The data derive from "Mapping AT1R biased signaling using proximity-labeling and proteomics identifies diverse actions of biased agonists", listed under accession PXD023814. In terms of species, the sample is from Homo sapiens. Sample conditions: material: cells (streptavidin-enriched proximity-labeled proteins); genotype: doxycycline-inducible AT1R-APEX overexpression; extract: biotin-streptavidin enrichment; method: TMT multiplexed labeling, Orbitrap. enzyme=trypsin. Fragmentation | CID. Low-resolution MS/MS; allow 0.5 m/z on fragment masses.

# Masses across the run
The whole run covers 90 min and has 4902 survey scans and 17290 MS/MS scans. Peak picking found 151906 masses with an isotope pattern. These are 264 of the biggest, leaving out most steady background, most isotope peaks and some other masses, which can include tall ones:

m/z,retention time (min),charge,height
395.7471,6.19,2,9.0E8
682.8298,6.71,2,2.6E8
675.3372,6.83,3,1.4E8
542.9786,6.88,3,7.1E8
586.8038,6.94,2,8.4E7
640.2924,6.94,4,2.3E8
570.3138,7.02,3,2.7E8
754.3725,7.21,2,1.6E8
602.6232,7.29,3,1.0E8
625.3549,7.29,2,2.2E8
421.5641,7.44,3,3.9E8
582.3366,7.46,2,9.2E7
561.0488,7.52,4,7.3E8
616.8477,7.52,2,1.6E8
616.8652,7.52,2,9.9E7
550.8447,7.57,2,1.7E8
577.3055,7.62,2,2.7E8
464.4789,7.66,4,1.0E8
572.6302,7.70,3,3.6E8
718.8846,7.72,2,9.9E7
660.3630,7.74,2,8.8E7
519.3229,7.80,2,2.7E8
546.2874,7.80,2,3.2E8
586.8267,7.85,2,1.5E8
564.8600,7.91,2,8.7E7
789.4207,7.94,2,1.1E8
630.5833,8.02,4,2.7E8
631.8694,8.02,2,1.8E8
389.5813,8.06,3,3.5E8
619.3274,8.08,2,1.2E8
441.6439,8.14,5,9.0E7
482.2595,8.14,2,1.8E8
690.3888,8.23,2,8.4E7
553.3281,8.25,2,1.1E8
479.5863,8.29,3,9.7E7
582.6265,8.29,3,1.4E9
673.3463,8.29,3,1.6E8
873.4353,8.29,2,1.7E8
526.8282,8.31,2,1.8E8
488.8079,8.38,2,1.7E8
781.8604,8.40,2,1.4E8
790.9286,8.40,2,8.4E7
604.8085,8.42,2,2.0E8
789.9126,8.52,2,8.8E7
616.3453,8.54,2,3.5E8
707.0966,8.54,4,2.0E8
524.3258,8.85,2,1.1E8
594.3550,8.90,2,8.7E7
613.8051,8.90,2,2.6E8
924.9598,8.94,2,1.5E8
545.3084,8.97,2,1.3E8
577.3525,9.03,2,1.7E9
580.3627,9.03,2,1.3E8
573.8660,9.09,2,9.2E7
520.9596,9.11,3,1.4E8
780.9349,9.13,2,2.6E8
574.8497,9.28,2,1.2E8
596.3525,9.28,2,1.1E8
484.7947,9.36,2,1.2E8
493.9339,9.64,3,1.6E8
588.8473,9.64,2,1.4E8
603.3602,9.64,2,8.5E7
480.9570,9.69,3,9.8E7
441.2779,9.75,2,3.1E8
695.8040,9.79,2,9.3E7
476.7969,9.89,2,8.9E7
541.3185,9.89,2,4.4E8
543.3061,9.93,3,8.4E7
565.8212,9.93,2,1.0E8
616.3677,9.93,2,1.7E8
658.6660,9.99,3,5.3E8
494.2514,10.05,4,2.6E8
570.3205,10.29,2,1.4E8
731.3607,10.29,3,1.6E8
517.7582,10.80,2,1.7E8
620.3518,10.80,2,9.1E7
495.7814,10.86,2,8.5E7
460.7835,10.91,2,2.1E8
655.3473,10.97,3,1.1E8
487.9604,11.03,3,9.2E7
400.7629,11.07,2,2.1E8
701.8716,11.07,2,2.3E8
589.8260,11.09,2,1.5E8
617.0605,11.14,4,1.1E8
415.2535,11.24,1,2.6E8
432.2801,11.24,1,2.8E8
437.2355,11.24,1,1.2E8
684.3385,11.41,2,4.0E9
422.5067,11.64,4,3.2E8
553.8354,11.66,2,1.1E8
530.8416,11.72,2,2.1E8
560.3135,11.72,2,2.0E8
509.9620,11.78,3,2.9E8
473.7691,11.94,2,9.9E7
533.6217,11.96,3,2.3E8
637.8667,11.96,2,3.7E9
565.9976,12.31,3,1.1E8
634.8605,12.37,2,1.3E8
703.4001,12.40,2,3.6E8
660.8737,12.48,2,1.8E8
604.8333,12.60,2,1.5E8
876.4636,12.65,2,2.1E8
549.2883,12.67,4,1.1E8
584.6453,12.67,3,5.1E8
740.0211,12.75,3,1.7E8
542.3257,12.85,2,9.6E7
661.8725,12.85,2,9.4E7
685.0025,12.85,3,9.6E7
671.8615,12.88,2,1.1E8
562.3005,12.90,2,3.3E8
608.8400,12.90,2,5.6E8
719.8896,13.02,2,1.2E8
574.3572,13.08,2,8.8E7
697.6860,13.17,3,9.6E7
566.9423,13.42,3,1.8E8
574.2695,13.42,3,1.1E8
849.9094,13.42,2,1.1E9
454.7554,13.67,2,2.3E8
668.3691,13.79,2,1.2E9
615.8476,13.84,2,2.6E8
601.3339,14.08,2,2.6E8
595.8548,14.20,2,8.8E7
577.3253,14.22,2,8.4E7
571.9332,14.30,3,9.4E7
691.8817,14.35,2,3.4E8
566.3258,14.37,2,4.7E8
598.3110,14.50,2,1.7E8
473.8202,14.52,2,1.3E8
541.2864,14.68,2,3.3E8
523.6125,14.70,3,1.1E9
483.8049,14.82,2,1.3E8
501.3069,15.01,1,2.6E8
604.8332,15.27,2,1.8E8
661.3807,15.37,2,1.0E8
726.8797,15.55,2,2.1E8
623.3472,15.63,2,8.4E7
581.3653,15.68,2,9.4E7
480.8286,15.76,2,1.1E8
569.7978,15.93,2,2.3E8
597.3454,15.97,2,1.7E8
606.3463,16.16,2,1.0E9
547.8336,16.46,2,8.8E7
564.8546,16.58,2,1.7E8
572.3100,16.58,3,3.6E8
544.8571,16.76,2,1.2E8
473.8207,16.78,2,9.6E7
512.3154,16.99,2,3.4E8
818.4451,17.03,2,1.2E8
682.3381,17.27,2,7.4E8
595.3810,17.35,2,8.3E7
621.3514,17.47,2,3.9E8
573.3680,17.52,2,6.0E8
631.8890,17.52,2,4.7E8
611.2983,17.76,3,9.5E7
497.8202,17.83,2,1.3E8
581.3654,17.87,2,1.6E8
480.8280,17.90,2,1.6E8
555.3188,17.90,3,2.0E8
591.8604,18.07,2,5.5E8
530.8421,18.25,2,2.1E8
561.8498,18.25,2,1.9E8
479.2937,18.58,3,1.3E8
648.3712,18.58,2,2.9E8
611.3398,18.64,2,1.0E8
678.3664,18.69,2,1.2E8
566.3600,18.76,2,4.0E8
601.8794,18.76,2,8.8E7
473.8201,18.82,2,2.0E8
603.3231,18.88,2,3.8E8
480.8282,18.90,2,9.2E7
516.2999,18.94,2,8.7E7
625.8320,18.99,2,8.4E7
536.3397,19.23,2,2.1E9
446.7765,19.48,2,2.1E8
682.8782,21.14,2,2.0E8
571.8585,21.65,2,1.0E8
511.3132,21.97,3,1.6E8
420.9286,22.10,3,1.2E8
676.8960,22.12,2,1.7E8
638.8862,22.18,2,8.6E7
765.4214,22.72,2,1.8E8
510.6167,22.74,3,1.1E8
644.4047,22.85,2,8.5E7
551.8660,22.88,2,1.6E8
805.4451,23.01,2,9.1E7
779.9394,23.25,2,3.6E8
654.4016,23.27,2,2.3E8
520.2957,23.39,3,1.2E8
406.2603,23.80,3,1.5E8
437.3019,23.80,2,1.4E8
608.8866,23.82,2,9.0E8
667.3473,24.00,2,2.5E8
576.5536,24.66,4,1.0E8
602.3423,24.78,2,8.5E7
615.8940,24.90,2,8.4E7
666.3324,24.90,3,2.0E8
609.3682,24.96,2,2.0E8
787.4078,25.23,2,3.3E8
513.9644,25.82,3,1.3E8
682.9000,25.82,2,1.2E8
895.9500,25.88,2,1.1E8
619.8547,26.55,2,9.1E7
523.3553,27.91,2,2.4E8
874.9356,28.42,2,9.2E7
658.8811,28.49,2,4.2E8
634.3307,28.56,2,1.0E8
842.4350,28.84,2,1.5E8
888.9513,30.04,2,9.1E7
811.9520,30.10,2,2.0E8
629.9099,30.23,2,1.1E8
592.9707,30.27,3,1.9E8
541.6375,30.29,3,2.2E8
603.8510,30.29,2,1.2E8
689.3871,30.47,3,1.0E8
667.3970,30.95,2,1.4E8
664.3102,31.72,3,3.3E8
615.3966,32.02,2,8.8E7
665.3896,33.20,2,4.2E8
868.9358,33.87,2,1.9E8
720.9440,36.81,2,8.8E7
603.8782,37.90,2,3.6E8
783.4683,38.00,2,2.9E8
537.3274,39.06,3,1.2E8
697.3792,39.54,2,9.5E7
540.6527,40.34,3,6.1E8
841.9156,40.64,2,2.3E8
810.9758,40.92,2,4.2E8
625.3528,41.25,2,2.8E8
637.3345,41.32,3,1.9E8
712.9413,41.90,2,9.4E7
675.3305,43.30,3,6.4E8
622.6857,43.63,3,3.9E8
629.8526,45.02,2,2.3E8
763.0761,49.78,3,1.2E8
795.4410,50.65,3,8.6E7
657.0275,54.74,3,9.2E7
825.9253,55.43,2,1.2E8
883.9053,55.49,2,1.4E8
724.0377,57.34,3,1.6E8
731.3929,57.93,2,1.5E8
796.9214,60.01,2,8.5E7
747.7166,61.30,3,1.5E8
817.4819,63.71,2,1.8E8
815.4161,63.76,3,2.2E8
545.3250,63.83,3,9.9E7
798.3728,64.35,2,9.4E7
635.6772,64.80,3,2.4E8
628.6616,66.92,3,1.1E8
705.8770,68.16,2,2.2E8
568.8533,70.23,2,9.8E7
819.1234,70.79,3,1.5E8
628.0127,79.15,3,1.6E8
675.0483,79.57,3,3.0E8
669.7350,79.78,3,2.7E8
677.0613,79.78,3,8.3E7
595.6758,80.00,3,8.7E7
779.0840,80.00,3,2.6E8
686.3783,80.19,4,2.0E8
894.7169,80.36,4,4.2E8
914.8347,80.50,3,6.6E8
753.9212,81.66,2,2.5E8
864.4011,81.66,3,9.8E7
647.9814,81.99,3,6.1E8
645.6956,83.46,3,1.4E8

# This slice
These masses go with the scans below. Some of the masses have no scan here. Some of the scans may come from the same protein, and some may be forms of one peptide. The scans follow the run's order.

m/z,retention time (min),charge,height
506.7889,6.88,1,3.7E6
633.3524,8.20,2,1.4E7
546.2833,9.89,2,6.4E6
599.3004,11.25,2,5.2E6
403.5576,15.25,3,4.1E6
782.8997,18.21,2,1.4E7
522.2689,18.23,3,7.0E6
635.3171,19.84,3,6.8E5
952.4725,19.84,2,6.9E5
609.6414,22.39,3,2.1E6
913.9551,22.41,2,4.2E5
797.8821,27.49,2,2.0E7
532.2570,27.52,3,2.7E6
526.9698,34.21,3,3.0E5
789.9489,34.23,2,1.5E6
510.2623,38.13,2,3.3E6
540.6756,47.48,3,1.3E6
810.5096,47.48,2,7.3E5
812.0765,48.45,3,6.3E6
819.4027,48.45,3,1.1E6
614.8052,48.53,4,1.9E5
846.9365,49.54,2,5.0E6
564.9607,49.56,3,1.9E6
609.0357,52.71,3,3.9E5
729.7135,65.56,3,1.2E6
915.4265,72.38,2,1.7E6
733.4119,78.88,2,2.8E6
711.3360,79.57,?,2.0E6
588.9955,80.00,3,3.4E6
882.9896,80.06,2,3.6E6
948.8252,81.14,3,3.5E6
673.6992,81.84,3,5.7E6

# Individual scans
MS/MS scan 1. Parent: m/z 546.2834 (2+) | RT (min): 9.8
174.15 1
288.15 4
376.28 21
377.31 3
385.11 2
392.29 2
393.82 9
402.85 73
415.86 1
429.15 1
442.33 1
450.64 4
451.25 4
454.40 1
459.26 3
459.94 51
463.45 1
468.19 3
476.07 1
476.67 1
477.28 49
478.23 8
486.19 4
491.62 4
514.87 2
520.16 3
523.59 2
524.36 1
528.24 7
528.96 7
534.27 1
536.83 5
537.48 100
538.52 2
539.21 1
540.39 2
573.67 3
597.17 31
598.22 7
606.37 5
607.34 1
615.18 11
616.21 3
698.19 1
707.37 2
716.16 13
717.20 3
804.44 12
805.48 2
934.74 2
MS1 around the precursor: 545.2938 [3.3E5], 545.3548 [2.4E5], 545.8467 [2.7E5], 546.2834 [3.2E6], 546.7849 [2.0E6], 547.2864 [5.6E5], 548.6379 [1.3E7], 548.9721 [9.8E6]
Candidate: [Acetyl]-MNPTETK[TMT6plex] [99%]
Protein: Calpastatin (CAST, P20810)
Annotated peaks:
m/z 288.15: b2
m/z 376.28: y1
m/z 377.31: y1 13C
m/z 393.82: y5-H2O 2+
m/z 402.85: y5 2+
m/z 459.26: y2-H2O
m/z 459.94: y6 2+
m/z 468.19: b4-H2O
m/z 477.28: y2
m/z 478.23: y2 13C
m/z 486.19: b4
m/z 537.48: prec-H2O 2+
m/z 597.17: b5-H2O
m/z 606.37: y3
m/z 607.34: y3 13C
m/z 615.18: b5
m/z 616.21: b5 13C
m/z 716.16: b6
m/z 717.20: b6 13C
m/z 804.44: y5
m/z 805.48: y5 13C

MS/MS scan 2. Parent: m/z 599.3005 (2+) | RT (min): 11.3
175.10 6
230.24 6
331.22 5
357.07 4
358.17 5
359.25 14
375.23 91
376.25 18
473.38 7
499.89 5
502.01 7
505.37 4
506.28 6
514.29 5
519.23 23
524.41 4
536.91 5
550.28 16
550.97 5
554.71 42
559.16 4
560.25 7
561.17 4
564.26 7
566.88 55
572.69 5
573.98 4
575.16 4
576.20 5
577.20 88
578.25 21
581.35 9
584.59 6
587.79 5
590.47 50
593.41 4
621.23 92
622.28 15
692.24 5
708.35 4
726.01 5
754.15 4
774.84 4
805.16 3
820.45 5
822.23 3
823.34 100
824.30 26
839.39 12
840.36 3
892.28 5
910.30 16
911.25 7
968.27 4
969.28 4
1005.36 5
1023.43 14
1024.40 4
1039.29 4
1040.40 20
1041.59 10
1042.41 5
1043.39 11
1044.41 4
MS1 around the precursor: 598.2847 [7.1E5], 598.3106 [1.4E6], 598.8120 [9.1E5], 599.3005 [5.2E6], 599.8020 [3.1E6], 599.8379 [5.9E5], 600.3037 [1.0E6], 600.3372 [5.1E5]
Candidate: [TMT6plex]-EFDSDSLR [99%]
Protein: Ankyrin-3 (ANK3, Q12955)
Annotated peaks:
m/z 175.10: y1
m/z 331.22: a1
m/z 358.17: y3-NH3
m/z 359.25: b1
m/z 375.23: y3
m/z 376.25: y3 13C
m/z 506.28: b2
m/z 559.16: y5-H2O
m/z 560.25: y5-NH3
m/z 577.20: y5
m/z 578.25: y5 13C
m/z 590.47: prec-H2O 2+
m/z 593.41: a3
m/z 621.23: b3
m/z 622.28: b3 13C
m/z 692.24: y6
m/z 708.35: b4
m/z 822.23: y7-NH3
m/z 823.34: b5
m/z 824.30: b5 13C
m/z 839.39: y7
m/z 840.36: y7 13C
m/z 892.28: b6-H2O
m/z 910.30: b6
m/z 911.25: b6 13C
m/z 1005.36: b7-H2O
m/z 1023.43: b7
m/z 1024.40: b7 13C

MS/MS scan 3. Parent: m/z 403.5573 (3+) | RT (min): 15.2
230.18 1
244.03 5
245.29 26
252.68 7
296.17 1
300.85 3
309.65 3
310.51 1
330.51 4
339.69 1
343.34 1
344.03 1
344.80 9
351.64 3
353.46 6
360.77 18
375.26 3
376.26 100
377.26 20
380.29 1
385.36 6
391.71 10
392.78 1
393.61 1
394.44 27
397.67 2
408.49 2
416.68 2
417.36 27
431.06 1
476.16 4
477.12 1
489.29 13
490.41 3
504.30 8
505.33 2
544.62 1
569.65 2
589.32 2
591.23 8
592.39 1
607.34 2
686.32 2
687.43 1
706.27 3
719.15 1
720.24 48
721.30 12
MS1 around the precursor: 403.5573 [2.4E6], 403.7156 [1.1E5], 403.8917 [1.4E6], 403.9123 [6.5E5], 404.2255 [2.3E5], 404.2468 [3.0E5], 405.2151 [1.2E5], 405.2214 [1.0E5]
Candidate: [TMT6plex]-SGDETNK[TMT6plex] [70%]
Protein: AT-rich interactive domain-containing protein 4B (ARID4B, Q4LE39), if the peptide is right
Annotated peaks:
m/z 245.29: b3 2+
m/z 309.65: b4 2+
m/z 360.77: y4 2+
m/z 376.26: y1
m/z 377.26: y1 13C
m/z 397.67: prec-H2O 3+
m/z 417.36: b6 2+
m/z 489.29: b3
m/z 591.23: y3
m/z 592.39: y3 13C
m/z 720.24: y4
m/z 721.30: y4 13C

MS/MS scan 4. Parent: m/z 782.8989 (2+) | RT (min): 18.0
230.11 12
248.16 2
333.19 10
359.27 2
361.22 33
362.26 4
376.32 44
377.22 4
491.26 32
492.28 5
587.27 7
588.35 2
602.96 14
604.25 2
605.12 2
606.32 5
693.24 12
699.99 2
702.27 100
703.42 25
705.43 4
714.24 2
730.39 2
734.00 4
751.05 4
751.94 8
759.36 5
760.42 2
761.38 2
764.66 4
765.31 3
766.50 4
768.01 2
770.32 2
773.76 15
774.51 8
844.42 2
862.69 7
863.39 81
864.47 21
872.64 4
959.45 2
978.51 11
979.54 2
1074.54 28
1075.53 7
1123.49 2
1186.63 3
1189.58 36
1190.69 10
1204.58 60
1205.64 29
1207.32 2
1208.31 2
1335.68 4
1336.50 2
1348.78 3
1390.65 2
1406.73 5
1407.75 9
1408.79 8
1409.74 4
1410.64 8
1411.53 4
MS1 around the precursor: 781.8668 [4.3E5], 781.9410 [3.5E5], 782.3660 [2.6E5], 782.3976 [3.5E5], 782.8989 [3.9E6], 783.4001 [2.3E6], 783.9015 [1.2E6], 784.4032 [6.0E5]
Candidate: [TMT6plex]-MPEDGLSDDK[TMT6plex] [99%]
Protein: Caldesmon (CALD1, Q05682)
Annotated peaks:
m/z 333.19: a1
m/z 359.27: y1-NH3
m/z 361.22: b1
m/z 362.26: b1 13C
m/z 376.32: y1
m/z 377.22: y1 13C
m/z 491.26: y2
m/z 492.28: y2 13C
m/z 587.27: b3
m/z 602.96: y9 2+
m/z 606.32: y3
m/z 693.24: y4
m/z 702.27: b4
m/z 703.42: b4 13C
m/z 759.36: b5
m/z 760.42: b5 13C
m/z 773.76: prec-H2O 2+
m/z 844.42: a6
m/z 863.39: y6
m/z 864.47: y6 13C
m/z 959.45: b7
m/z 978.51: y7
m/z 979.54: y7 13C
m/z 1074.54: b8
m/z 1075.53: b8 13C
m/z 1186.63: y9-H2O
m/z 1189.58: b9
m/z 1190.69: b9 13C
m/z 1204.58: y9
m/z 1205.64: y9 13C

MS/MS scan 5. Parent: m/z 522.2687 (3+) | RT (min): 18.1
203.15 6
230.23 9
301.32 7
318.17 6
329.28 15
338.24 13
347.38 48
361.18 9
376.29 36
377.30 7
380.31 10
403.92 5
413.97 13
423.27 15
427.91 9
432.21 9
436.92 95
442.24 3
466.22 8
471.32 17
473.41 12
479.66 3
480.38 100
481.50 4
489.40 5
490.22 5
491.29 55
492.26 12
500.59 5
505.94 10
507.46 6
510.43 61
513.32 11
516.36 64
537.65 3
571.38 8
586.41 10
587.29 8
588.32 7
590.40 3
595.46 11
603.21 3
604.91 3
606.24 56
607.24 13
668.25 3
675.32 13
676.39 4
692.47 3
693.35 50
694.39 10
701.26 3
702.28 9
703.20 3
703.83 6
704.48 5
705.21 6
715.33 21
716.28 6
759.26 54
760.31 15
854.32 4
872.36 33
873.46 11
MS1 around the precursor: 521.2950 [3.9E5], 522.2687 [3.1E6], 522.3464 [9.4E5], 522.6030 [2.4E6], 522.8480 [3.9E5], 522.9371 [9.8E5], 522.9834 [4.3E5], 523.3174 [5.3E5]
The same neutral mass as scan 4, in a different charge state and at about the same time. Shared peaks include scan 4's b1, b4, b5, y1, y2, y3 and y4.
Candidate: [TMT6plex]-MPEDGLSDDK[TMT6plex] [99%]
Protein: Caldesmon (CALD1, Q05682)
Annotated peaks:
m/z 347.38: y4 2+
m/z 361.18: b1
m/z 376.29: y1
m/z 377.30: y1 13C
m/z 380.31: b5 2+
m/z 403.92: y5 2+
m/z 423.27: y6-H2O 2+
m/z 427.91: b6-H2O 2+
m/z 432.21: y6 2+
m/z 436.92: b6 2+
m/z 471.32: b7-H2O 2+
m/z 480.38: b7 2+
m/z 491.29: y2
m/z 492.26: y2 13C
m/z 516.36: prec-H2O 3+
m/z 586.41: b9-H2O 2+
m/z 595.46: b9 2+
m/z 606.24: y3
m/z 607.24: y3 13C
m/z 675.32: y4-H2O
m/z 693.35: y4
m/z 694.39: y4 13C
m/z 702.28: b4
m/z 703.20: b4 13C
m/z 759.26: b5
m/z 760.31: b5 13C
m/z 872.36: b6
m/z 873.46: b6 13C

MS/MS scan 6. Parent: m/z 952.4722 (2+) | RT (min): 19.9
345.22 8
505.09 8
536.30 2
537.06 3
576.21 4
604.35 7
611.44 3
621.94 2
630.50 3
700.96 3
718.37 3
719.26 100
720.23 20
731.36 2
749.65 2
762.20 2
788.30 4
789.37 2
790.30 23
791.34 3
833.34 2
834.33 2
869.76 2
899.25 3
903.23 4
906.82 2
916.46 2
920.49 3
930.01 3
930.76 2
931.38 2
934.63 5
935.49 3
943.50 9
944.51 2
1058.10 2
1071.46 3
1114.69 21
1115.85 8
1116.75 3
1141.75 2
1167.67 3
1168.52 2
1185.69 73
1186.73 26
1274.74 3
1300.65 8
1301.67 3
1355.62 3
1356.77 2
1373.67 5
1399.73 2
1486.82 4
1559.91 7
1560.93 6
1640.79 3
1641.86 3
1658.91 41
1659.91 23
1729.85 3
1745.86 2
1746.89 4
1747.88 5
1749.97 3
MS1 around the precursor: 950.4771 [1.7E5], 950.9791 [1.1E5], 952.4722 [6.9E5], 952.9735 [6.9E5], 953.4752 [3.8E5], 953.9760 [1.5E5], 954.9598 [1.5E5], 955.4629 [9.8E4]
Candidate: [TMT6plex]-DC[Carbamidomethyl]VDAPTQGTVLGDAR [99%]
Protein: Large neutral amino acids transporter small subunit 3 (SLC43A1, O75387)
Annotated peaks:
m/z 345.22: b1
m/z 505.09: b2
m/z 576.21: a3
m/z 604.35: b3
m/z 630.50: y6
m/z 719.26: b4
m/z 720.23: b4 13C
m/z 731.36: y7
m/z 788.30: y8
m/z 789.37: y8 13C
m/z 790.30: b5
m/z 791.34: b5 13C
m/z 916.46: y9
m/z 943.50: prec-H2O 2+
m/z 1114.69: y11
m/z 1115.85: y11 13C
m/z 1167.67: y12-H2O
m/z 1185.69: y12
m/z 1186.73: y12 13C
m/z 1274.74: b10
m/z 1300.65: y13
m/z 1301.67: y13 13C
m/z 1355.62: b11-H2O
m/z 1373.67: b11
m/z 1399.73: y14
m/z 1486.82: b12
m/z 1559.91: y15
m/z 1560.93: y15 13C
m/z 1640.79: b14-H2O
m/z 1658.91: b14
m/z 1659.91: b14 13C
m/z 1729.85: b15

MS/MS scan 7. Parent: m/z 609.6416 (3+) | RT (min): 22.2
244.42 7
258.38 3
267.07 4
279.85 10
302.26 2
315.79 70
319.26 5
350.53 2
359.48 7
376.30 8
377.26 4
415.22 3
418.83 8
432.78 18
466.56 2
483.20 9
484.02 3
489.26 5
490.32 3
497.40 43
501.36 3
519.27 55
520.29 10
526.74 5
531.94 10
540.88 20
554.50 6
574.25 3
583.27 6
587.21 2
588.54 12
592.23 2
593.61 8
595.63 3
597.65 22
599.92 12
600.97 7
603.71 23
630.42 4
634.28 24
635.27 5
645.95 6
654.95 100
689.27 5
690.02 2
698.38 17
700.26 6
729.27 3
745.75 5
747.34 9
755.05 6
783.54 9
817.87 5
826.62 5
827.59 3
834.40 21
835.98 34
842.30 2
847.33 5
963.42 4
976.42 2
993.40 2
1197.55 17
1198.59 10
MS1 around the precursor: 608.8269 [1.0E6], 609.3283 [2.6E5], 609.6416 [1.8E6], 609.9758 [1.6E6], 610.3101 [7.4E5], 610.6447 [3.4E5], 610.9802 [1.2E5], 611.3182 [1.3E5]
Candidate: [TMT6plex]-REDSFESLDSLGSR [99%]
Protein: LIM domain only protein 7 (LMO7, Q8WWI1)
Annotated peaks:
m/z 315.79: b3 2+
m/z 319.26: y3
m/z 415.22: y4-NH3
m/z 432.78: b5 2+
m/z 497.40: b6 2+
m/z 519.27: y5
m/z 520.29: y5 13C
m/z 531.94: b7-H2O 2+
m/z 540.88: b7 2+
m/z 588.54: b8-H2O 2+
m/z 597.65: b8 2+
m/z 603.71: prec-H2O 3+
m/z 630.42: b3
m/z 634.28: y6
m/z 635.27: y6 13C
m/z 654.95: b9 2+
m/z 698.38: b10 2+
m/z 747.34: y7
m/z 755.05: b11 2+
m/z 783.54: b12 2+
m/z 834.40: y8
m/z 963.42: y9
m/z 976.42: b6-NH3
m/z 993.40: b6
m/z 1197.55: y11
m/z 1198.59: y11 13C

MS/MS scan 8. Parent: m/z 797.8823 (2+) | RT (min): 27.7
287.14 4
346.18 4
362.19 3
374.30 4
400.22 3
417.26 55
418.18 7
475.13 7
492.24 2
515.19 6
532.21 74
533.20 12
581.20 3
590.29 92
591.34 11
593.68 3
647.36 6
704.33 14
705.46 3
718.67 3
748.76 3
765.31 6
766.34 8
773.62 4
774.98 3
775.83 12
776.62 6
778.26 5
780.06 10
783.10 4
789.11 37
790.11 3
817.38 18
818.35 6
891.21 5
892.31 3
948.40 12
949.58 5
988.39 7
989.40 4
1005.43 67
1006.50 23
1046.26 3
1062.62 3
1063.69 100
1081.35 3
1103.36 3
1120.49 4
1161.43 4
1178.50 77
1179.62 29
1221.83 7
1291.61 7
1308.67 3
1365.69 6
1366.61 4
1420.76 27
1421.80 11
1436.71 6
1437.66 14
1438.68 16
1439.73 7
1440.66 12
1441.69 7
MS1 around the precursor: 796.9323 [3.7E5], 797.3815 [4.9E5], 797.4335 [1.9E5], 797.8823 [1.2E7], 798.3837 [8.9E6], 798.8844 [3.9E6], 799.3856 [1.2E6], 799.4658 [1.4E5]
Candidate: [TMT6plex]-GSTDNLMDDIER [99%]
Protein: T-complex protein 1 subunit theta (CCT8, P50990)
Annotated peaks:
m/z 346.18: a2
m/z 374.30: b2
m/z 400.22: y3-NH3
m/z 417.26: y3
m/z 418.18: y3 13C
m/z 475.13: b3
m/z 515.19: y4-NH3
m/z 532.21: y4
m/z 533.20: y4 13C
m/z 590.29: b4
m/z 591.34: b4 13C
m/z 647.36: y5
m/z 704.33: b5
m/z 705.46: b5 13C
m/z 778.26: y6
m/z 789.11: prec-H2O 2+
m/z 817.38: b6
m/z 818.35: b6 13C
m/z 948.40: b7
m/z 949.58: b7 13C
m/z 988.39: y8-NH3
m/z 989.40: y8-NH3 13C
m/z 1005.43: y8
m/z 1006.50: y8 13C
m/z 1103.36: y9-NH3
m/z 1120.49: y9
m/z 1161.43: b9-NH3
m/z 1178.50: b9
m/z 1179.62: b9 13C
m/z 1291.61: b10
m/z 1308.67: y11
m/z 1420.76: b11
m/z 1421.80: b11 13C

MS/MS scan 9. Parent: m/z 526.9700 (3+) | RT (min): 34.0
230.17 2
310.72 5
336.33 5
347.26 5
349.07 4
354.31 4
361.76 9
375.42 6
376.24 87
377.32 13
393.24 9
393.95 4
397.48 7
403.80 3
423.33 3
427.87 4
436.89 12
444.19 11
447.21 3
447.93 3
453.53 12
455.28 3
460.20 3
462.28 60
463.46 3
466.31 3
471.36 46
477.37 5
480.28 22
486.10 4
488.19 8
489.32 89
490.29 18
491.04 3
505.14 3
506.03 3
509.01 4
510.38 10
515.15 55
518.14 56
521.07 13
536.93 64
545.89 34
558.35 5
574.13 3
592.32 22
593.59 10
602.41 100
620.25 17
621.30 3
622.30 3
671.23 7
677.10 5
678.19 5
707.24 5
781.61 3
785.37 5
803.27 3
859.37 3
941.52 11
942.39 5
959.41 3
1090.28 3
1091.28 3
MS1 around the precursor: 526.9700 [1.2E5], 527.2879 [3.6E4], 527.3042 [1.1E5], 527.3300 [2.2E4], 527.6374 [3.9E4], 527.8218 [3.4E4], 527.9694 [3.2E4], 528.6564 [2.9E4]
Candidate: [TMT6plex]-AADALNSSMLK[TMT6plex] [99%]
Protein: Rho guanine nucleotide exchange factor TIAM1 (TIAM1, Q13009)
Annotated peaks:
m/z 336.33: b5 2+
m/z 376.24: y1
m/z 377.32: y1 13C
m/z 393.24: b6 2+
m/z 436.89: b7 2+
m/z 471.36: y2-H2O or b8-H2O 2+
m/z 480.28: b8 2+
m/z 489.32: y2
m/z 490.29: y2 13C
m/z 521.07: prec-H2O 3+
m/z 536.93: b9-H2O 2+
m/z 545.89: b9 2+
m/z 558.35: b4
m/z 593.59: b10-H2O 2+
m/z 602.41: b10 2+ or y3-H2O
m/z 620.25: y3
m/z 621.30: y3 13C
m/z 671.23: b5
m/z 785.37: b6
m/z 941.52: b8-H2O
m/z 942.39: b8-H2O 13C
m/z 959.41: b8

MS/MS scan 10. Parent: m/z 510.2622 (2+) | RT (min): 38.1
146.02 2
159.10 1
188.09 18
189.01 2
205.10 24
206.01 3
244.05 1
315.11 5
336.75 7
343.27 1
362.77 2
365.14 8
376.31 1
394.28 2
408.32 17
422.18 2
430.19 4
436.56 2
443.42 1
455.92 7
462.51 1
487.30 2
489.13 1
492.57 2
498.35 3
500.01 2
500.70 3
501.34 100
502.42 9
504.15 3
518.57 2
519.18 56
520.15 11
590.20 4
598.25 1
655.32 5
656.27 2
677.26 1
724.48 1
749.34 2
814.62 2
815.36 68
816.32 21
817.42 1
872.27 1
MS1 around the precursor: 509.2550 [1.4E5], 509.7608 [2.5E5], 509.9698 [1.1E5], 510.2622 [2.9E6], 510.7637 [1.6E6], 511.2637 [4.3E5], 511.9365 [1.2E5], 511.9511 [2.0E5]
Candidate: [TMT6plex]-LSAPGC[Carbamidomethyl]W [99%]
Protein: Proteolipid protein 2 (PLP2, Q04941)
Annotated peaks:
m/z 188.09: y1-NH3
m/z 205.10: y1
m/z 315.11: a1
m/z 365.14: y2
m/z 430.19: b2
m/z 519.18: y4
m/z 520.15: y4 13C
m/z 590.20: y5
m/z 655.32: b5
m/z 656.27: b5 13C
m/z 815.36: b6
m/z 816.32: b6 13C

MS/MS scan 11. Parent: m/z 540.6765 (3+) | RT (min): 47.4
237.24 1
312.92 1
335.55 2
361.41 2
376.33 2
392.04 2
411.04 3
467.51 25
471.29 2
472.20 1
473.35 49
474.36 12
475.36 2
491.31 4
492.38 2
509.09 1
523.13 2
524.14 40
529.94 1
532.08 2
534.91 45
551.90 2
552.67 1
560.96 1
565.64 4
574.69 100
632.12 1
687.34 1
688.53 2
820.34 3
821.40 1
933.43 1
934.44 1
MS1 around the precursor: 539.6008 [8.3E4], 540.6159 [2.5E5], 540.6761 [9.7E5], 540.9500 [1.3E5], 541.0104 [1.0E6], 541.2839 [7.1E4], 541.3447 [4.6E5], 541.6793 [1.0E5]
Candidate: [TMT6plex]-EAPPPVLLTPK[TMT6plex] [99%]
Protein: Protein PRRC2A (PRRC2A, P48634)
Annotated peaks:
m/z 376.33: y1
m/z 411.04: b6 2+
m/z 467.51: b7 2+
m/z 473.35: y2
m/z 474.36: y2 13C
m/z 524.14: b8 2+
m/z 534.91: prec-H2O 3+
m/z 574.69: b9 2+
m/z 820.34: b6
m/z 821.40: b6 13C

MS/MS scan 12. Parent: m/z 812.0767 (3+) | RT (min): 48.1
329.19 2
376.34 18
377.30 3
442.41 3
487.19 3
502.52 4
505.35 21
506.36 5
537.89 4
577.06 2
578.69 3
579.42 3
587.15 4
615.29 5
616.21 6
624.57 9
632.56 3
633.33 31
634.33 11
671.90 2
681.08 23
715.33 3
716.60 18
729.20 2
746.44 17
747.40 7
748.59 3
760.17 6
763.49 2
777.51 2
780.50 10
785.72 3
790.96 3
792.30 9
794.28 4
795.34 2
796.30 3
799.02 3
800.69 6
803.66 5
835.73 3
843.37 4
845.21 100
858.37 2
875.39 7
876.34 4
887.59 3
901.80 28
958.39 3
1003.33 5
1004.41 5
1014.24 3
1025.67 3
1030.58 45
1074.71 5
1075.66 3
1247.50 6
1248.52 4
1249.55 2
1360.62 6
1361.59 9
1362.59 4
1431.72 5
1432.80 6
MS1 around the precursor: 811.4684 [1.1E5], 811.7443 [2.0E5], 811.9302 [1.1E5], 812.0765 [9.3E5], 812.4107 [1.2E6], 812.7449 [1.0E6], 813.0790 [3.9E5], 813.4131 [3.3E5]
Candidate: [TMT6plex]-DLEQQDC[Carbamidomethyl]EIAQEIQEK[TMT6plex] [99%]
Protein: Coiled-coil domain-containing protein 50 (CCDC50, Q8IVM0)
Annotated peaks:
m/z 376.34: y1
m/z 377.30: y1 13C
m/z 505.35: y2
m/z 506.36: y2 13C
m/z 537.89: y7 2+
m/z 624.57: b8 2+
m/z 633.33: y3
m/z 634.33: y3 13C
m/z 681.08: b9 2+
m/z 715.33: b4
m/z 716.60: b10 2+
m/z 746.44: y4
m/z 747.40: y4 13C
m/z 780.50: b11 2+
m/z 796.30: y11 2+
m/z 843.37: b5
m/z 845.21: b12 2+
m/z 901.80: b13 2+
m/z 958.39: b6
m/z 1074.71: y7
m/z 1075.66: y7 13C
m/z 1247.50: b8
m/z 1248.52: b8 13C
m/z 1360.62: b9
m/z 1431.72: b10
m/z 1432.80: b10 13C

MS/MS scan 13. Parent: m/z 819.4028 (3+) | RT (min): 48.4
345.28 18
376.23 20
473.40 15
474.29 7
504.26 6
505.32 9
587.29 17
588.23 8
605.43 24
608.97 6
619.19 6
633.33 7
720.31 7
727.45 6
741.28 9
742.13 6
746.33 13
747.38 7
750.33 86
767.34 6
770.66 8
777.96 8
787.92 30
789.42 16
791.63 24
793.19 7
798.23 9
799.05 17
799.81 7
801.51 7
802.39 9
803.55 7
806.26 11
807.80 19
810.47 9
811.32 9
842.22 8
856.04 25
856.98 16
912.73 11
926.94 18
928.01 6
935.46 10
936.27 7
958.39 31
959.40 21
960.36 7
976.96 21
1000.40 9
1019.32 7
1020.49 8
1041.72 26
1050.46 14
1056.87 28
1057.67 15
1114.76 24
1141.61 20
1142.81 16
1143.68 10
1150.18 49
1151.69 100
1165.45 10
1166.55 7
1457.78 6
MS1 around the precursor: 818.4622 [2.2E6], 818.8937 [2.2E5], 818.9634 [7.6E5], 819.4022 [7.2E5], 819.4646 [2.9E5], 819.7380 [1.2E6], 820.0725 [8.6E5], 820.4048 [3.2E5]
Compared with scan 12, the neutral mass is about 21.98 Da heavier. Recurring here: scan 12's b6, y1, y2, y3 and y4. Moved by the same mass, divided by the ion's charge: that scan's b12 2+ to 856.04, b13 2+ to 912.73.
Candidate: [TMT6plex]-DLEQQDC[Carbamidomethyl]EIAQEIQEK[TMT6plex], carrying a sodium ion in place of a proton (+21.982 Da) at an undetermined site [90%]
Protein: Coiled-coil domain-containing protein 50 (CCDC50, Q8IVM0)
Annotated peaks:
m/z 345.28: b1
m/z 376.23: y1
m/z 505.32: y2
m/z 587.29: b3
m/z 588.23: b3 13C
m/z 605.43: y8 2+
m/z 633.33: y3
m/z 746.33: y4
m/z 747.38: y4 13C
m/z 750.33: y10 2+
m/z 807.80: y11 2+
m/z 856.04: b12 2+
m/z 912.73: b13 2+
m/z 935.46: y13 2+
m/z 958.39: b6
m/z 959.40: b6 13C
m/z 1000.40: y14 2+
m/z 1056.87: y15 2+

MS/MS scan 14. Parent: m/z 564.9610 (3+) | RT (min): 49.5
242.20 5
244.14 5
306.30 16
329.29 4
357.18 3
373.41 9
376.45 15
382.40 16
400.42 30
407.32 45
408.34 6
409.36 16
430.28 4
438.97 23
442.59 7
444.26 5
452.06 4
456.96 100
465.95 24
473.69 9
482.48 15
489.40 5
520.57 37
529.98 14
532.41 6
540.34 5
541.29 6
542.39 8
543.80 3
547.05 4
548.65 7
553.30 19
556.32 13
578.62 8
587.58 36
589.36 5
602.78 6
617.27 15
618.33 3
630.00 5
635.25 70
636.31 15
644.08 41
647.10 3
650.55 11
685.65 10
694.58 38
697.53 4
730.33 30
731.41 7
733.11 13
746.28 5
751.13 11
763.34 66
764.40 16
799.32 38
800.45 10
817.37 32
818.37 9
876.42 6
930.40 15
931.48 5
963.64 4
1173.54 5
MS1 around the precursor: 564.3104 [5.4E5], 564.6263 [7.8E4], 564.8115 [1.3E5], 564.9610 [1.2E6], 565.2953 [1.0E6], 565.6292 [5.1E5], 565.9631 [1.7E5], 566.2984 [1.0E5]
Candidate: [TMT6plex]-EEELSLQDITMR [99%]
Protein: Actin-binding protein WASF1 (WASF1, Q92558)
Annotated peaks:
m/z 306.30: y2
m/z 382.40: y6 2+
m/z 407.32: y3
m/z 408.34: y3 13C
m/z 409.36: b5 2+
m/z 438.97: y7 2+
m/z 456.96: b6-H2O 2+
m/z 465.95: b6 2+
m/z 473.69: y8-NH3 2+ or y8-H2O 2+
m/z 482.48: y8 2+
m/z 529.98: b7 2+ or y9-H2O 2+
m/z 587.58: b8 2+
m/z 589.36: a3
m/z 617.27: b3
m/z 635.25: y5
m/z 636.31: y5 13C
m/z 644.08: b9 2+
m/z 694.58: b10 2+
m/z 730.33: b4
m/z 731.41: b4 13C
m/z 746.28: y6-NH3
m/z 751.13: b11-H2O 2+
m/z 763.34: y6
m/z 764.40: y6 13C
m/z 799.32: b5-H2O
m/z 800.45: b5-H2O 13C
m/z 817.37: b5
m/z 818.37: b5 13C
m/z 876.42: y7
m/z 930.40: b6
m/z 931.48: b6 13C
m/z 1173.54: b8

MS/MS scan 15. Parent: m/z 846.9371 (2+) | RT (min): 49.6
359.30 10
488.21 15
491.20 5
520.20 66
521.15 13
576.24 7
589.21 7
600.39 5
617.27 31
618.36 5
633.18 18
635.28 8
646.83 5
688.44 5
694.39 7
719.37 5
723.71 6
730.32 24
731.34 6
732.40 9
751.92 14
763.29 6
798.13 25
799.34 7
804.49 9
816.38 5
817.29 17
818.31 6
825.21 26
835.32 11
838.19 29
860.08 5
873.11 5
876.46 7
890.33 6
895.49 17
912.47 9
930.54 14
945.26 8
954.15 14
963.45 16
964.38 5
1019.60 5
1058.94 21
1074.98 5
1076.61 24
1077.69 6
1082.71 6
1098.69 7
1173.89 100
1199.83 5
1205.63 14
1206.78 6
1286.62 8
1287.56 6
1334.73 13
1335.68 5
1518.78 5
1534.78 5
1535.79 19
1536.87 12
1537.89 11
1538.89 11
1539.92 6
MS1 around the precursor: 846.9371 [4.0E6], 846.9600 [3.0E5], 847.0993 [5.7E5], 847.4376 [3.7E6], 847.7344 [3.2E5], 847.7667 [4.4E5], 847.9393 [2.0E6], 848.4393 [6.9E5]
The same neutral mass as scan 14, at another charge and at about the same time. Shared peaks include scan 14's b3, b4, b5, b6, b8, y5, y6 and y7.
Candidate: [TMT6plex]-EEELSLQDITMR [99%]
Protein: Actin-binding protein WASF1 (WASF1, Q92558)
Annotated peaks:
m/z 359.30: b1
m/z 488.21: b2
m/z 520.20: y4
m/z 521.15: y4 13C
m/z 589.21: a3
m/z 617.27: b3
m/z 635.28: y5
m/z 730.32: b4
m/z 731.34: b4 13C
m/z 763.29: y6
m/z 817.29: b5
m/z 818.31: b5 13C
m/z 838.19: prec-H2O 2+
m/z 876.46: y7
m/z 912.47: b6-H2O
m/z 930.54: b6
m/z 963.45: y8
m/z 964.38: y8 13C
m/z 1076.61: y9
m/z 1077.69: y9 13C
m/z 1173.89: b8
m/z 1205.63: y10
m/z 1206.78: y10 13C
m/z 1286.62: b9
m/z 1287.56: b9 13C
m/z 1334.73: y11
m/z 1335.68: y11 13C
m/z 1518.78: b11

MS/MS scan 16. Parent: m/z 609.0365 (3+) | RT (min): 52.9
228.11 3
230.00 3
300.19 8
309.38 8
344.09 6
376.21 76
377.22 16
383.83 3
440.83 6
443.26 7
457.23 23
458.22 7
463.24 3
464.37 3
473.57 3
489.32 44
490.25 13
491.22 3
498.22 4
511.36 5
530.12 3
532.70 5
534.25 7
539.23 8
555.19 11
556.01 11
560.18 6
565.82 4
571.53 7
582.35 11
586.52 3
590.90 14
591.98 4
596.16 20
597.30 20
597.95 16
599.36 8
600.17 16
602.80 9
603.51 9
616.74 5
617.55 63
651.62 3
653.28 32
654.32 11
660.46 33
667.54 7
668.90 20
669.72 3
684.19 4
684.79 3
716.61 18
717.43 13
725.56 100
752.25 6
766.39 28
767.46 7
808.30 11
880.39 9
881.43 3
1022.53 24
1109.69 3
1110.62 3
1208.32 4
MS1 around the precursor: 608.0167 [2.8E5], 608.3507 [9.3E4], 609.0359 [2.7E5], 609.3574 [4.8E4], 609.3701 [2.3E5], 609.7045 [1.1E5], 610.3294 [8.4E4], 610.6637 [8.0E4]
Candidate: [TMT6plex]-NIPVINDNVQIK[TMT6plex] [99%]
Protein: Sodium/hydrogen exchanger 9B2 (SLC9B2, Q86UD5)
Annotated peaks:
m/z 309.38: y3 2+
m/z 344.09: b1
m/z 376.21: y1
m/z 377.22: y1 13C
m/z 440.83: b6 2+
m/z 457.23: b2
m/z 458.22: b2 13C
m/z 473.57: y6 2+
m/z 489.32: y2
m/z 490.25: y2 13C
m/z 498.22: b7 2+
m/z 555.19: b8 2+
m/z 599.36: y3-H2O
m/z 617.55: y3
m/z 653.28: b4
m/z 654.32: b4 13C
m/z 668.90: b10 2+
m/z 684.79: y10 2+
m/z 716.61: y4 or b11-H2O 2+
m/z 725.56: b11 2+
m/z 766.39: b5
m/z 767.46: b5 13C
m/z 880.39: b6
m/z 881.43: b6 13C
m/z 1109.69: b8

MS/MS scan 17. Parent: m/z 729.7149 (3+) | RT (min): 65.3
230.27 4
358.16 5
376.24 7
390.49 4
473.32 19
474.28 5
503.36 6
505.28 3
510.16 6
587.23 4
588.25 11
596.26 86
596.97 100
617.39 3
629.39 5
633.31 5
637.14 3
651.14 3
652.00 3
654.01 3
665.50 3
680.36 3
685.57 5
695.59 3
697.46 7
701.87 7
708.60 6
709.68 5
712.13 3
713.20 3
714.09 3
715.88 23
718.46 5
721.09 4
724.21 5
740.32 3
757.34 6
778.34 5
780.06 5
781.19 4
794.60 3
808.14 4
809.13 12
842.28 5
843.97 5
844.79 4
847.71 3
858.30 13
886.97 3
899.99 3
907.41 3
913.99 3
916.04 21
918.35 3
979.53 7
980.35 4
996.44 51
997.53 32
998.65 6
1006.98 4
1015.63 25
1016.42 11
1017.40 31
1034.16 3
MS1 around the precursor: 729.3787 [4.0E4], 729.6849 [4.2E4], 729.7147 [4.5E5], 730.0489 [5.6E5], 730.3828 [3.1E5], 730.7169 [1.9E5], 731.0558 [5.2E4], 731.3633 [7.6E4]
Candidate: [TMT6plex]-QFQFTDWPEQGVPK[TMT6plex] with a sodium ion in place of a proton (+21.982 Da) (unlocalised) [90%]
Protein: Receptor-type tyrosine-protein phosphatase F (PTPRF, P10586) (or a close relative)
Annotated peaks:
m/z 376.24: y1
m/z 473.32: y2
m/z 474.28: y2 13C
m/z 503.36: y7 2+
m/z 505.28: b2
m/z 596.26: y8 2+
m/z 629.39: y4
m/z 633.31: b3
m/z 654.01: y9 2+
m/z 715.88: b9 2+
m/z 757.34: y5
m/z 858.30: b12 2+
m/z 996.44: b6
m/z 997.53: b6 13C

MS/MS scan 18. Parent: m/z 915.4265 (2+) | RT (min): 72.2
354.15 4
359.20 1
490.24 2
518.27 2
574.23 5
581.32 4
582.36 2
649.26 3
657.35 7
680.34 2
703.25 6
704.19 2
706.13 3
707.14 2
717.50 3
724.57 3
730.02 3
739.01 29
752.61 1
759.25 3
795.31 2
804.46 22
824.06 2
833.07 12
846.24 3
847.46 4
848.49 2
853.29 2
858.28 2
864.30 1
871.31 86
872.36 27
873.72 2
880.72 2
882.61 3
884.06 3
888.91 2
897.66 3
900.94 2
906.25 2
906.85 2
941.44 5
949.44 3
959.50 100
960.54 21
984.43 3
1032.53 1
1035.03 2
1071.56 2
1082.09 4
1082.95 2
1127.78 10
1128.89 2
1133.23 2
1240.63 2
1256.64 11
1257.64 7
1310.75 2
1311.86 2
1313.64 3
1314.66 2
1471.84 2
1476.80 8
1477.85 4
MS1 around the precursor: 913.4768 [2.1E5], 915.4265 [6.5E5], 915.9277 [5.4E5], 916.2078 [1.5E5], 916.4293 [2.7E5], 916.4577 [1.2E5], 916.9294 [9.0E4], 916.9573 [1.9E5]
Candidate: [TMT6plex]-ELGDDSLPAEGYMGF [99%]
Protein: Ankyrin-3 (ANK3, Q12955)
Annotated peaks:
m/z 354.15: y3
m/z 359.20: b1
m/z 574.23: y5
m/z 703.25: y6
m/z 704.19: y6 13C
m/z 759.25: b5
m/z 871.31: y8
m/z 872.36: y8 13C
m/z 941.44: b7-H2O
m/z 959.50: b7
m/z 960.54: b7 13C
m/z 984.43: y9
m/z 1127.78: b9
m/z 1128.89: b9 13C
m/z 1256.64: b10
m/z 1257.64: b10 13C
m/z 1313.64: b11
m/z 1314.66: b11 13C
m/z 1476.80: b12
m/z 1477.85: b12 13C

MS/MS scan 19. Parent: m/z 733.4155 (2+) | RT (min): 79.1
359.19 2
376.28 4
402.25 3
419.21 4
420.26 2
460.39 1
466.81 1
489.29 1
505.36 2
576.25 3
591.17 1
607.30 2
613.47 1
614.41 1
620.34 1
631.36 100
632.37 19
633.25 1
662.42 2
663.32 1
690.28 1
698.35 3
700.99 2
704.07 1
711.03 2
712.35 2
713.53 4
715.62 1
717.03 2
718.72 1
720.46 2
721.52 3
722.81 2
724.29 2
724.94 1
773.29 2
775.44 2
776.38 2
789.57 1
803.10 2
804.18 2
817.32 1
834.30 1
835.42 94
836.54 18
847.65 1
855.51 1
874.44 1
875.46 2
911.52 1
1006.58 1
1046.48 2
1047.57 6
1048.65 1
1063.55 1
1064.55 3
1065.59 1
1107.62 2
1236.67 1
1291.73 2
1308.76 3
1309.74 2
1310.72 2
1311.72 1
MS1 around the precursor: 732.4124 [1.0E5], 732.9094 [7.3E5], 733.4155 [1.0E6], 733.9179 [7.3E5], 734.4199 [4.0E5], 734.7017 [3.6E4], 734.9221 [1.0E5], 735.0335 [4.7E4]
Candidate: [TMT6plex]-ETFLDPFVLR [99%]
Protein: Receptor-type tyrosine-protein phosphatase gamma (PTPRG, P23470)
Annotated peaks:
m/z 359.19: b1
m/z 631.36: y5
m/z 632.37: y5 13C
m/z 720.46: b4
m/z 835.42: b5
m/z 836.54: b5 13C

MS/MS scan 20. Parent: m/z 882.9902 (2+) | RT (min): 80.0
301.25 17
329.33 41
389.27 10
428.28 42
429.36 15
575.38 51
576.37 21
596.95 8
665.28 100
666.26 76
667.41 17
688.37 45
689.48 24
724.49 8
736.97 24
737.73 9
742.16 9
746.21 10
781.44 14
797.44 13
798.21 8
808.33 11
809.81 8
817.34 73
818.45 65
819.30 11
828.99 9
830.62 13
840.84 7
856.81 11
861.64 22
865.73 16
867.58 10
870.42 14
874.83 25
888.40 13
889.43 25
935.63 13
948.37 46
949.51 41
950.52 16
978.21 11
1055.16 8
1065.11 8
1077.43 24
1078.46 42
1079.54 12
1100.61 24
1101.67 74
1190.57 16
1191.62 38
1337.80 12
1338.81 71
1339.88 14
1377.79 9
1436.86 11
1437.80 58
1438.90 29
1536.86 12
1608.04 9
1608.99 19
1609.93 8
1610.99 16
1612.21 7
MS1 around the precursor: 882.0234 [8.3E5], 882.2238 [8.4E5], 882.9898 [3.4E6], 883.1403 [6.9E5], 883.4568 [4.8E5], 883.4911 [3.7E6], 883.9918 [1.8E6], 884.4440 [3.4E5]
Candidate: [TMT6plex]-VVFIEAPDFETLR [99%]
Protein: MAGUK p55 subfamily member 2 (MPP2, Q14168)
Annotated peaks:
m/z 301.25: a1
m/z 329.33: b1
m/z 389.27: y3
m/z 428.28: b2
m/z 429.36: b2 13C
m/z 575.38: b3
m/z 576.37: b3 13C
m/z 665.28: y5
m/z 688.37: b4
m/z 689.48: b4 13C
m/z 817.34: b5
m/z 870.42: b6-H2O
m/z 888.40: b6
m/z 948.37: y8
m/z 1077.43: y9
m/z 1100.61: b8
m/z 1190.57: y10
m/z 1337.80: y11
m/z 1436.86: y12

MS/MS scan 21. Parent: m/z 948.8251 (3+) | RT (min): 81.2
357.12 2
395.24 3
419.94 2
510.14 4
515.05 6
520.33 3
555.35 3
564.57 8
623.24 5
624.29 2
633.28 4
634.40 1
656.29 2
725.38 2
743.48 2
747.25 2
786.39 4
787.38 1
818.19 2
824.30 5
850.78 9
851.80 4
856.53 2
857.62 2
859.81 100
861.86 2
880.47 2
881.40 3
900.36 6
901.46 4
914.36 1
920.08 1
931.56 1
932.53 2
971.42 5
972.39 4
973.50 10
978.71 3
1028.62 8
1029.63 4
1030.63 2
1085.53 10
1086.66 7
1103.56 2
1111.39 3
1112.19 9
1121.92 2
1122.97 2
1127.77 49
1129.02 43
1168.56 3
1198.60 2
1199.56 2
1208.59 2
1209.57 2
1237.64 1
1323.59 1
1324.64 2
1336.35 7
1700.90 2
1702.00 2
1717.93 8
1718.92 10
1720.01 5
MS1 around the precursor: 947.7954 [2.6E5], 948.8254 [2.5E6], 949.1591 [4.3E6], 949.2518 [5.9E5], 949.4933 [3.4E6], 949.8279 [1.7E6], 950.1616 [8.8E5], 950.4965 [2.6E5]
Candidate: [TMT6plex]-VILTSIDGVPGSDYINANYIDGYR [99%]
Protein: Receptor-type tyrosine-protein phosphatase F (PTPRF, P10586)
Annotated peaks:
m/z 395.24: y3
m/z 510.14: y4
m/z 555.35: b3
m/z 564.57: b9 2+
m/z 623.24: y5
m/z 624.29: y5 13C
m/z 656.29: b4
m/z 725.38: b5-H2O
m/z 743.48: b5
m/z 786.39: y6
m/z 787.38: y6 13C
m/z 850.78: y15-H2O 2+ or y15-NH3 2+
m/z 859.81: y15 2+
m/z 900.36: y7
m/z 901.46: y7 13C
m/z 973.50: b17 2+
m/z 1028.62: b8
m/z 1029.63: b8 13C
m/z 1085.53: y9
m/z 1086.66: y9 13C
m/z 1127.77: b9
m/z 1717.93: y15
m/z 1718.92: y15 13C

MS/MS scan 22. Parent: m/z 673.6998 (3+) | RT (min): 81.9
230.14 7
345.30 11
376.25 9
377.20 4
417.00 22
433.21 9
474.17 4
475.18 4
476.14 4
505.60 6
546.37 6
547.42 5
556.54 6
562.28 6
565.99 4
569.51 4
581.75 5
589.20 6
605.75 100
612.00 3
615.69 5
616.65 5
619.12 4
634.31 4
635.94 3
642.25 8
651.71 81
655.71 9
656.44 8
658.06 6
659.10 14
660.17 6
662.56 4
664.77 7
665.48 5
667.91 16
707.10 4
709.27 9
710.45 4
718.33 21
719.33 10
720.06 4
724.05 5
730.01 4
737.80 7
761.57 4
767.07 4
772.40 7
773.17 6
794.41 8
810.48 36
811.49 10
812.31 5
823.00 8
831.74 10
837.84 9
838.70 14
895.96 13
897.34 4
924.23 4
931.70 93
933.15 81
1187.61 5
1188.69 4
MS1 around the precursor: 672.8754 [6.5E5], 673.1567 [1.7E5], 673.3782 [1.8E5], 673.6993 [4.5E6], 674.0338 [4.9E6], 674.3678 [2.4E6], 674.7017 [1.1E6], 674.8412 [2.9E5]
Candidate: [TMT6plex]-DMLEAGILDTYLGK[TMT6plex] with a sodium ion in place of a proton (+21.982 Da) (unlocalised) [90%]
Protein: T-complex protein 1 subunit theta (CCT8, P50990)
Annotated peaks:
m/z 345.30: b1
m/z 376.25: y1
m/z 433.21: y2
m/z 476.14: b2
m/z 546.37: y3
m/z 589.20: b3
m/z 605.75: b9 2+
m/z 651.71: y10 2+
m/z 655.71: b10 2+
m/z 667.91: prec-H2O 3+
m/z 709.27: y4
m/z 710.45: y4 13C
m/z 718.33: b4
m/z 719.33: b4 13C
m/z 772.40: y12 2+
m/z 810.48: y5
m/z 811.49: y5 13C
m/z 837.84: y13 2+

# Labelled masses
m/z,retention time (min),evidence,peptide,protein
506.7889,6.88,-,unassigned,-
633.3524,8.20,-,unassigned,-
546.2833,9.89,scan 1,[Acetyl]-MNPTETK[TMT6plex],CAST
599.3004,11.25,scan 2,[TMT6plex]-EFDSDSLR,ANK3
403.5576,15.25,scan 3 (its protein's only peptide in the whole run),[TMT6plex]-SGDETNK[TMT6plex] (uncertain),"ARID4B, if the peptide is right (rests on one peptide)"
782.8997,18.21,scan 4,[TMT6plex]-MPEDGLSDDK[TMT6plex],CALD1
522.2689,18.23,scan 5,[TMT6plex]-MPEDGLSDDK[TMT6plex],CALD1
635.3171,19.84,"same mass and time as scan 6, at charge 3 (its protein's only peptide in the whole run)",[TMT6plex]-DC[Carbamidomethyl]VDAPTQGTVLGDAR,SLC43A1 (rests on one peptide)
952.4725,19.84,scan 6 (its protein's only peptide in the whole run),[TMT6plex]-DC[Carbamidomethyl]VDAPTQGTVLGDAR,SLC43A1 (rests on one peptide)
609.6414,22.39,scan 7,[TMT6plex]-REDSFESLDSLGSR,LMO7
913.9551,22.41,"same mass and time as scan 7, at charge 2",[TMT6plex]-REDSFESLDSLGSR,LMO7
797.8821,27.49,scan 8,[TMT6plex]-GSTDNLMDDIER,CCT8
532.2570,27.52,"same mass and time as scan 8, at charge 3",[TMT6plex]-GSTDNLMDDIER,CCT8
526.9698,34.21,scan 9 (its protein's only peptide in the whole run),[TMT6plex]-AADALNSSMLK[TMT6plex],TIAM1 (rests on one peptide)
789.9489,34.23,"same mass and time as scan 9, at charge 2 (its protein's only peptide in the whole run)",[TMT6plex]-AADALNSSMLK[TMT6plex],TIAM1 (rests on one peptide)
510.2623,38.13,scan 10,[TMT6plex]-LSAPGC[Carbamidomethyl]W,PLP2
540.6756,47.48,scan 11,[TMT6plex]-EAPPPVLLTPK[TMT6plex],PRRC2A
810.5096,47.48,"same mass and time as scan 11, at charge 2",[TMT6plex]-EAPPPVLLTPK[TMT6plex],PRRC2A
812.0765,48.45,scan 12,[TMT6plex]-DLEQQDC[Carbamidomethyl]EIAQEIQEK[TMT6plex],CCDC50
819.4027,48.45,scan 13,"[TMT6plex]-DLEQQDC[Carbamidomethyl]EIAQEIQEK[TMT6plex], carrying a sodium ion in place of a proton (+21.982 Da) at an undetermined site",CCDC50
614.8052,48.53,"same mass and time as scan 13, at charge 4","[TMT6plex]-DLEQQDC[Carbamidomethyl]EIAQEIQEK[TMT6plex], carrying a sodium ion in place of a proton (+21.982 Da) at an undetermined site",CCDC50
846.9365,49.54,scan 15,[TMT6plex]-EEELSLQDITMR,WASF1
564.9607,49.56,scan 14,[TMT6plex]-EEELSLQDITMR,WASF1
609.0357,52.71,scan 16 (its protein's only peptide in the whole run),[TMT6plex]-NIPVINDNVQIK[TMT6plex],SLC9B2 (rests on one peptide)
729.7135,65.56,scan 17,"[TMT6plex]-QFQFTDWPEQGVPK[TMT6plex] plus a sodium ion in place of a proton (+21.982 Da), site not determined",PTPRF (or a close relative)
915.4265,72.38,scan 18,[TMT6plex]-ELGDDSLPAEGYMGF,ANK3
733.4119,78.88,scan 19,[TMT6plex]-ETFLDPFVLR,PTPRG
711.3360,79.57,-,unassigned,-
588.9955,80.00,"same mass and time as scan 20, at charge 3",[TMT6plex]-VVFIEAPDFETLR,MPP2
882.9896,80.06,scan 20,[TMT6plex]-VVFIEAPDFETLR,MPP2
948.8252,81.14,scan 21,[TMT6plex]-VILTSIDGVPGSDYINANYIDGYR,PTPRF
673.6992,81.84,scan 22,"[TMT6plex]-DMLEAGILDTYLGK[TMT6plex], carrying a sodium ion in place of a proton (+21.982 Da) at an undetermined site",CCT8

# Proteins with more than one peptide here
- Scans 2 and 18: 2 peptides of Ankyrin-3 (ANK3, Q12955). These scans cover residues 891-905 and 954-961 of its 4377 residues.
- Scans 8 and 22: 2 peptides of T-complex protein 1 subunit theta (CCT8, P50990). These scans cover residues 379-390 and 491-504 of its 548 residues.
- Scans 17 and 21: 2 peptides of Receptor-type tyrosine-protein phosphatase F (PTPRF, P10586). These scans cover residues 1392-1415 and 1797-1810 of its 1907 residues. 1 of the peptides could also come from a close relative.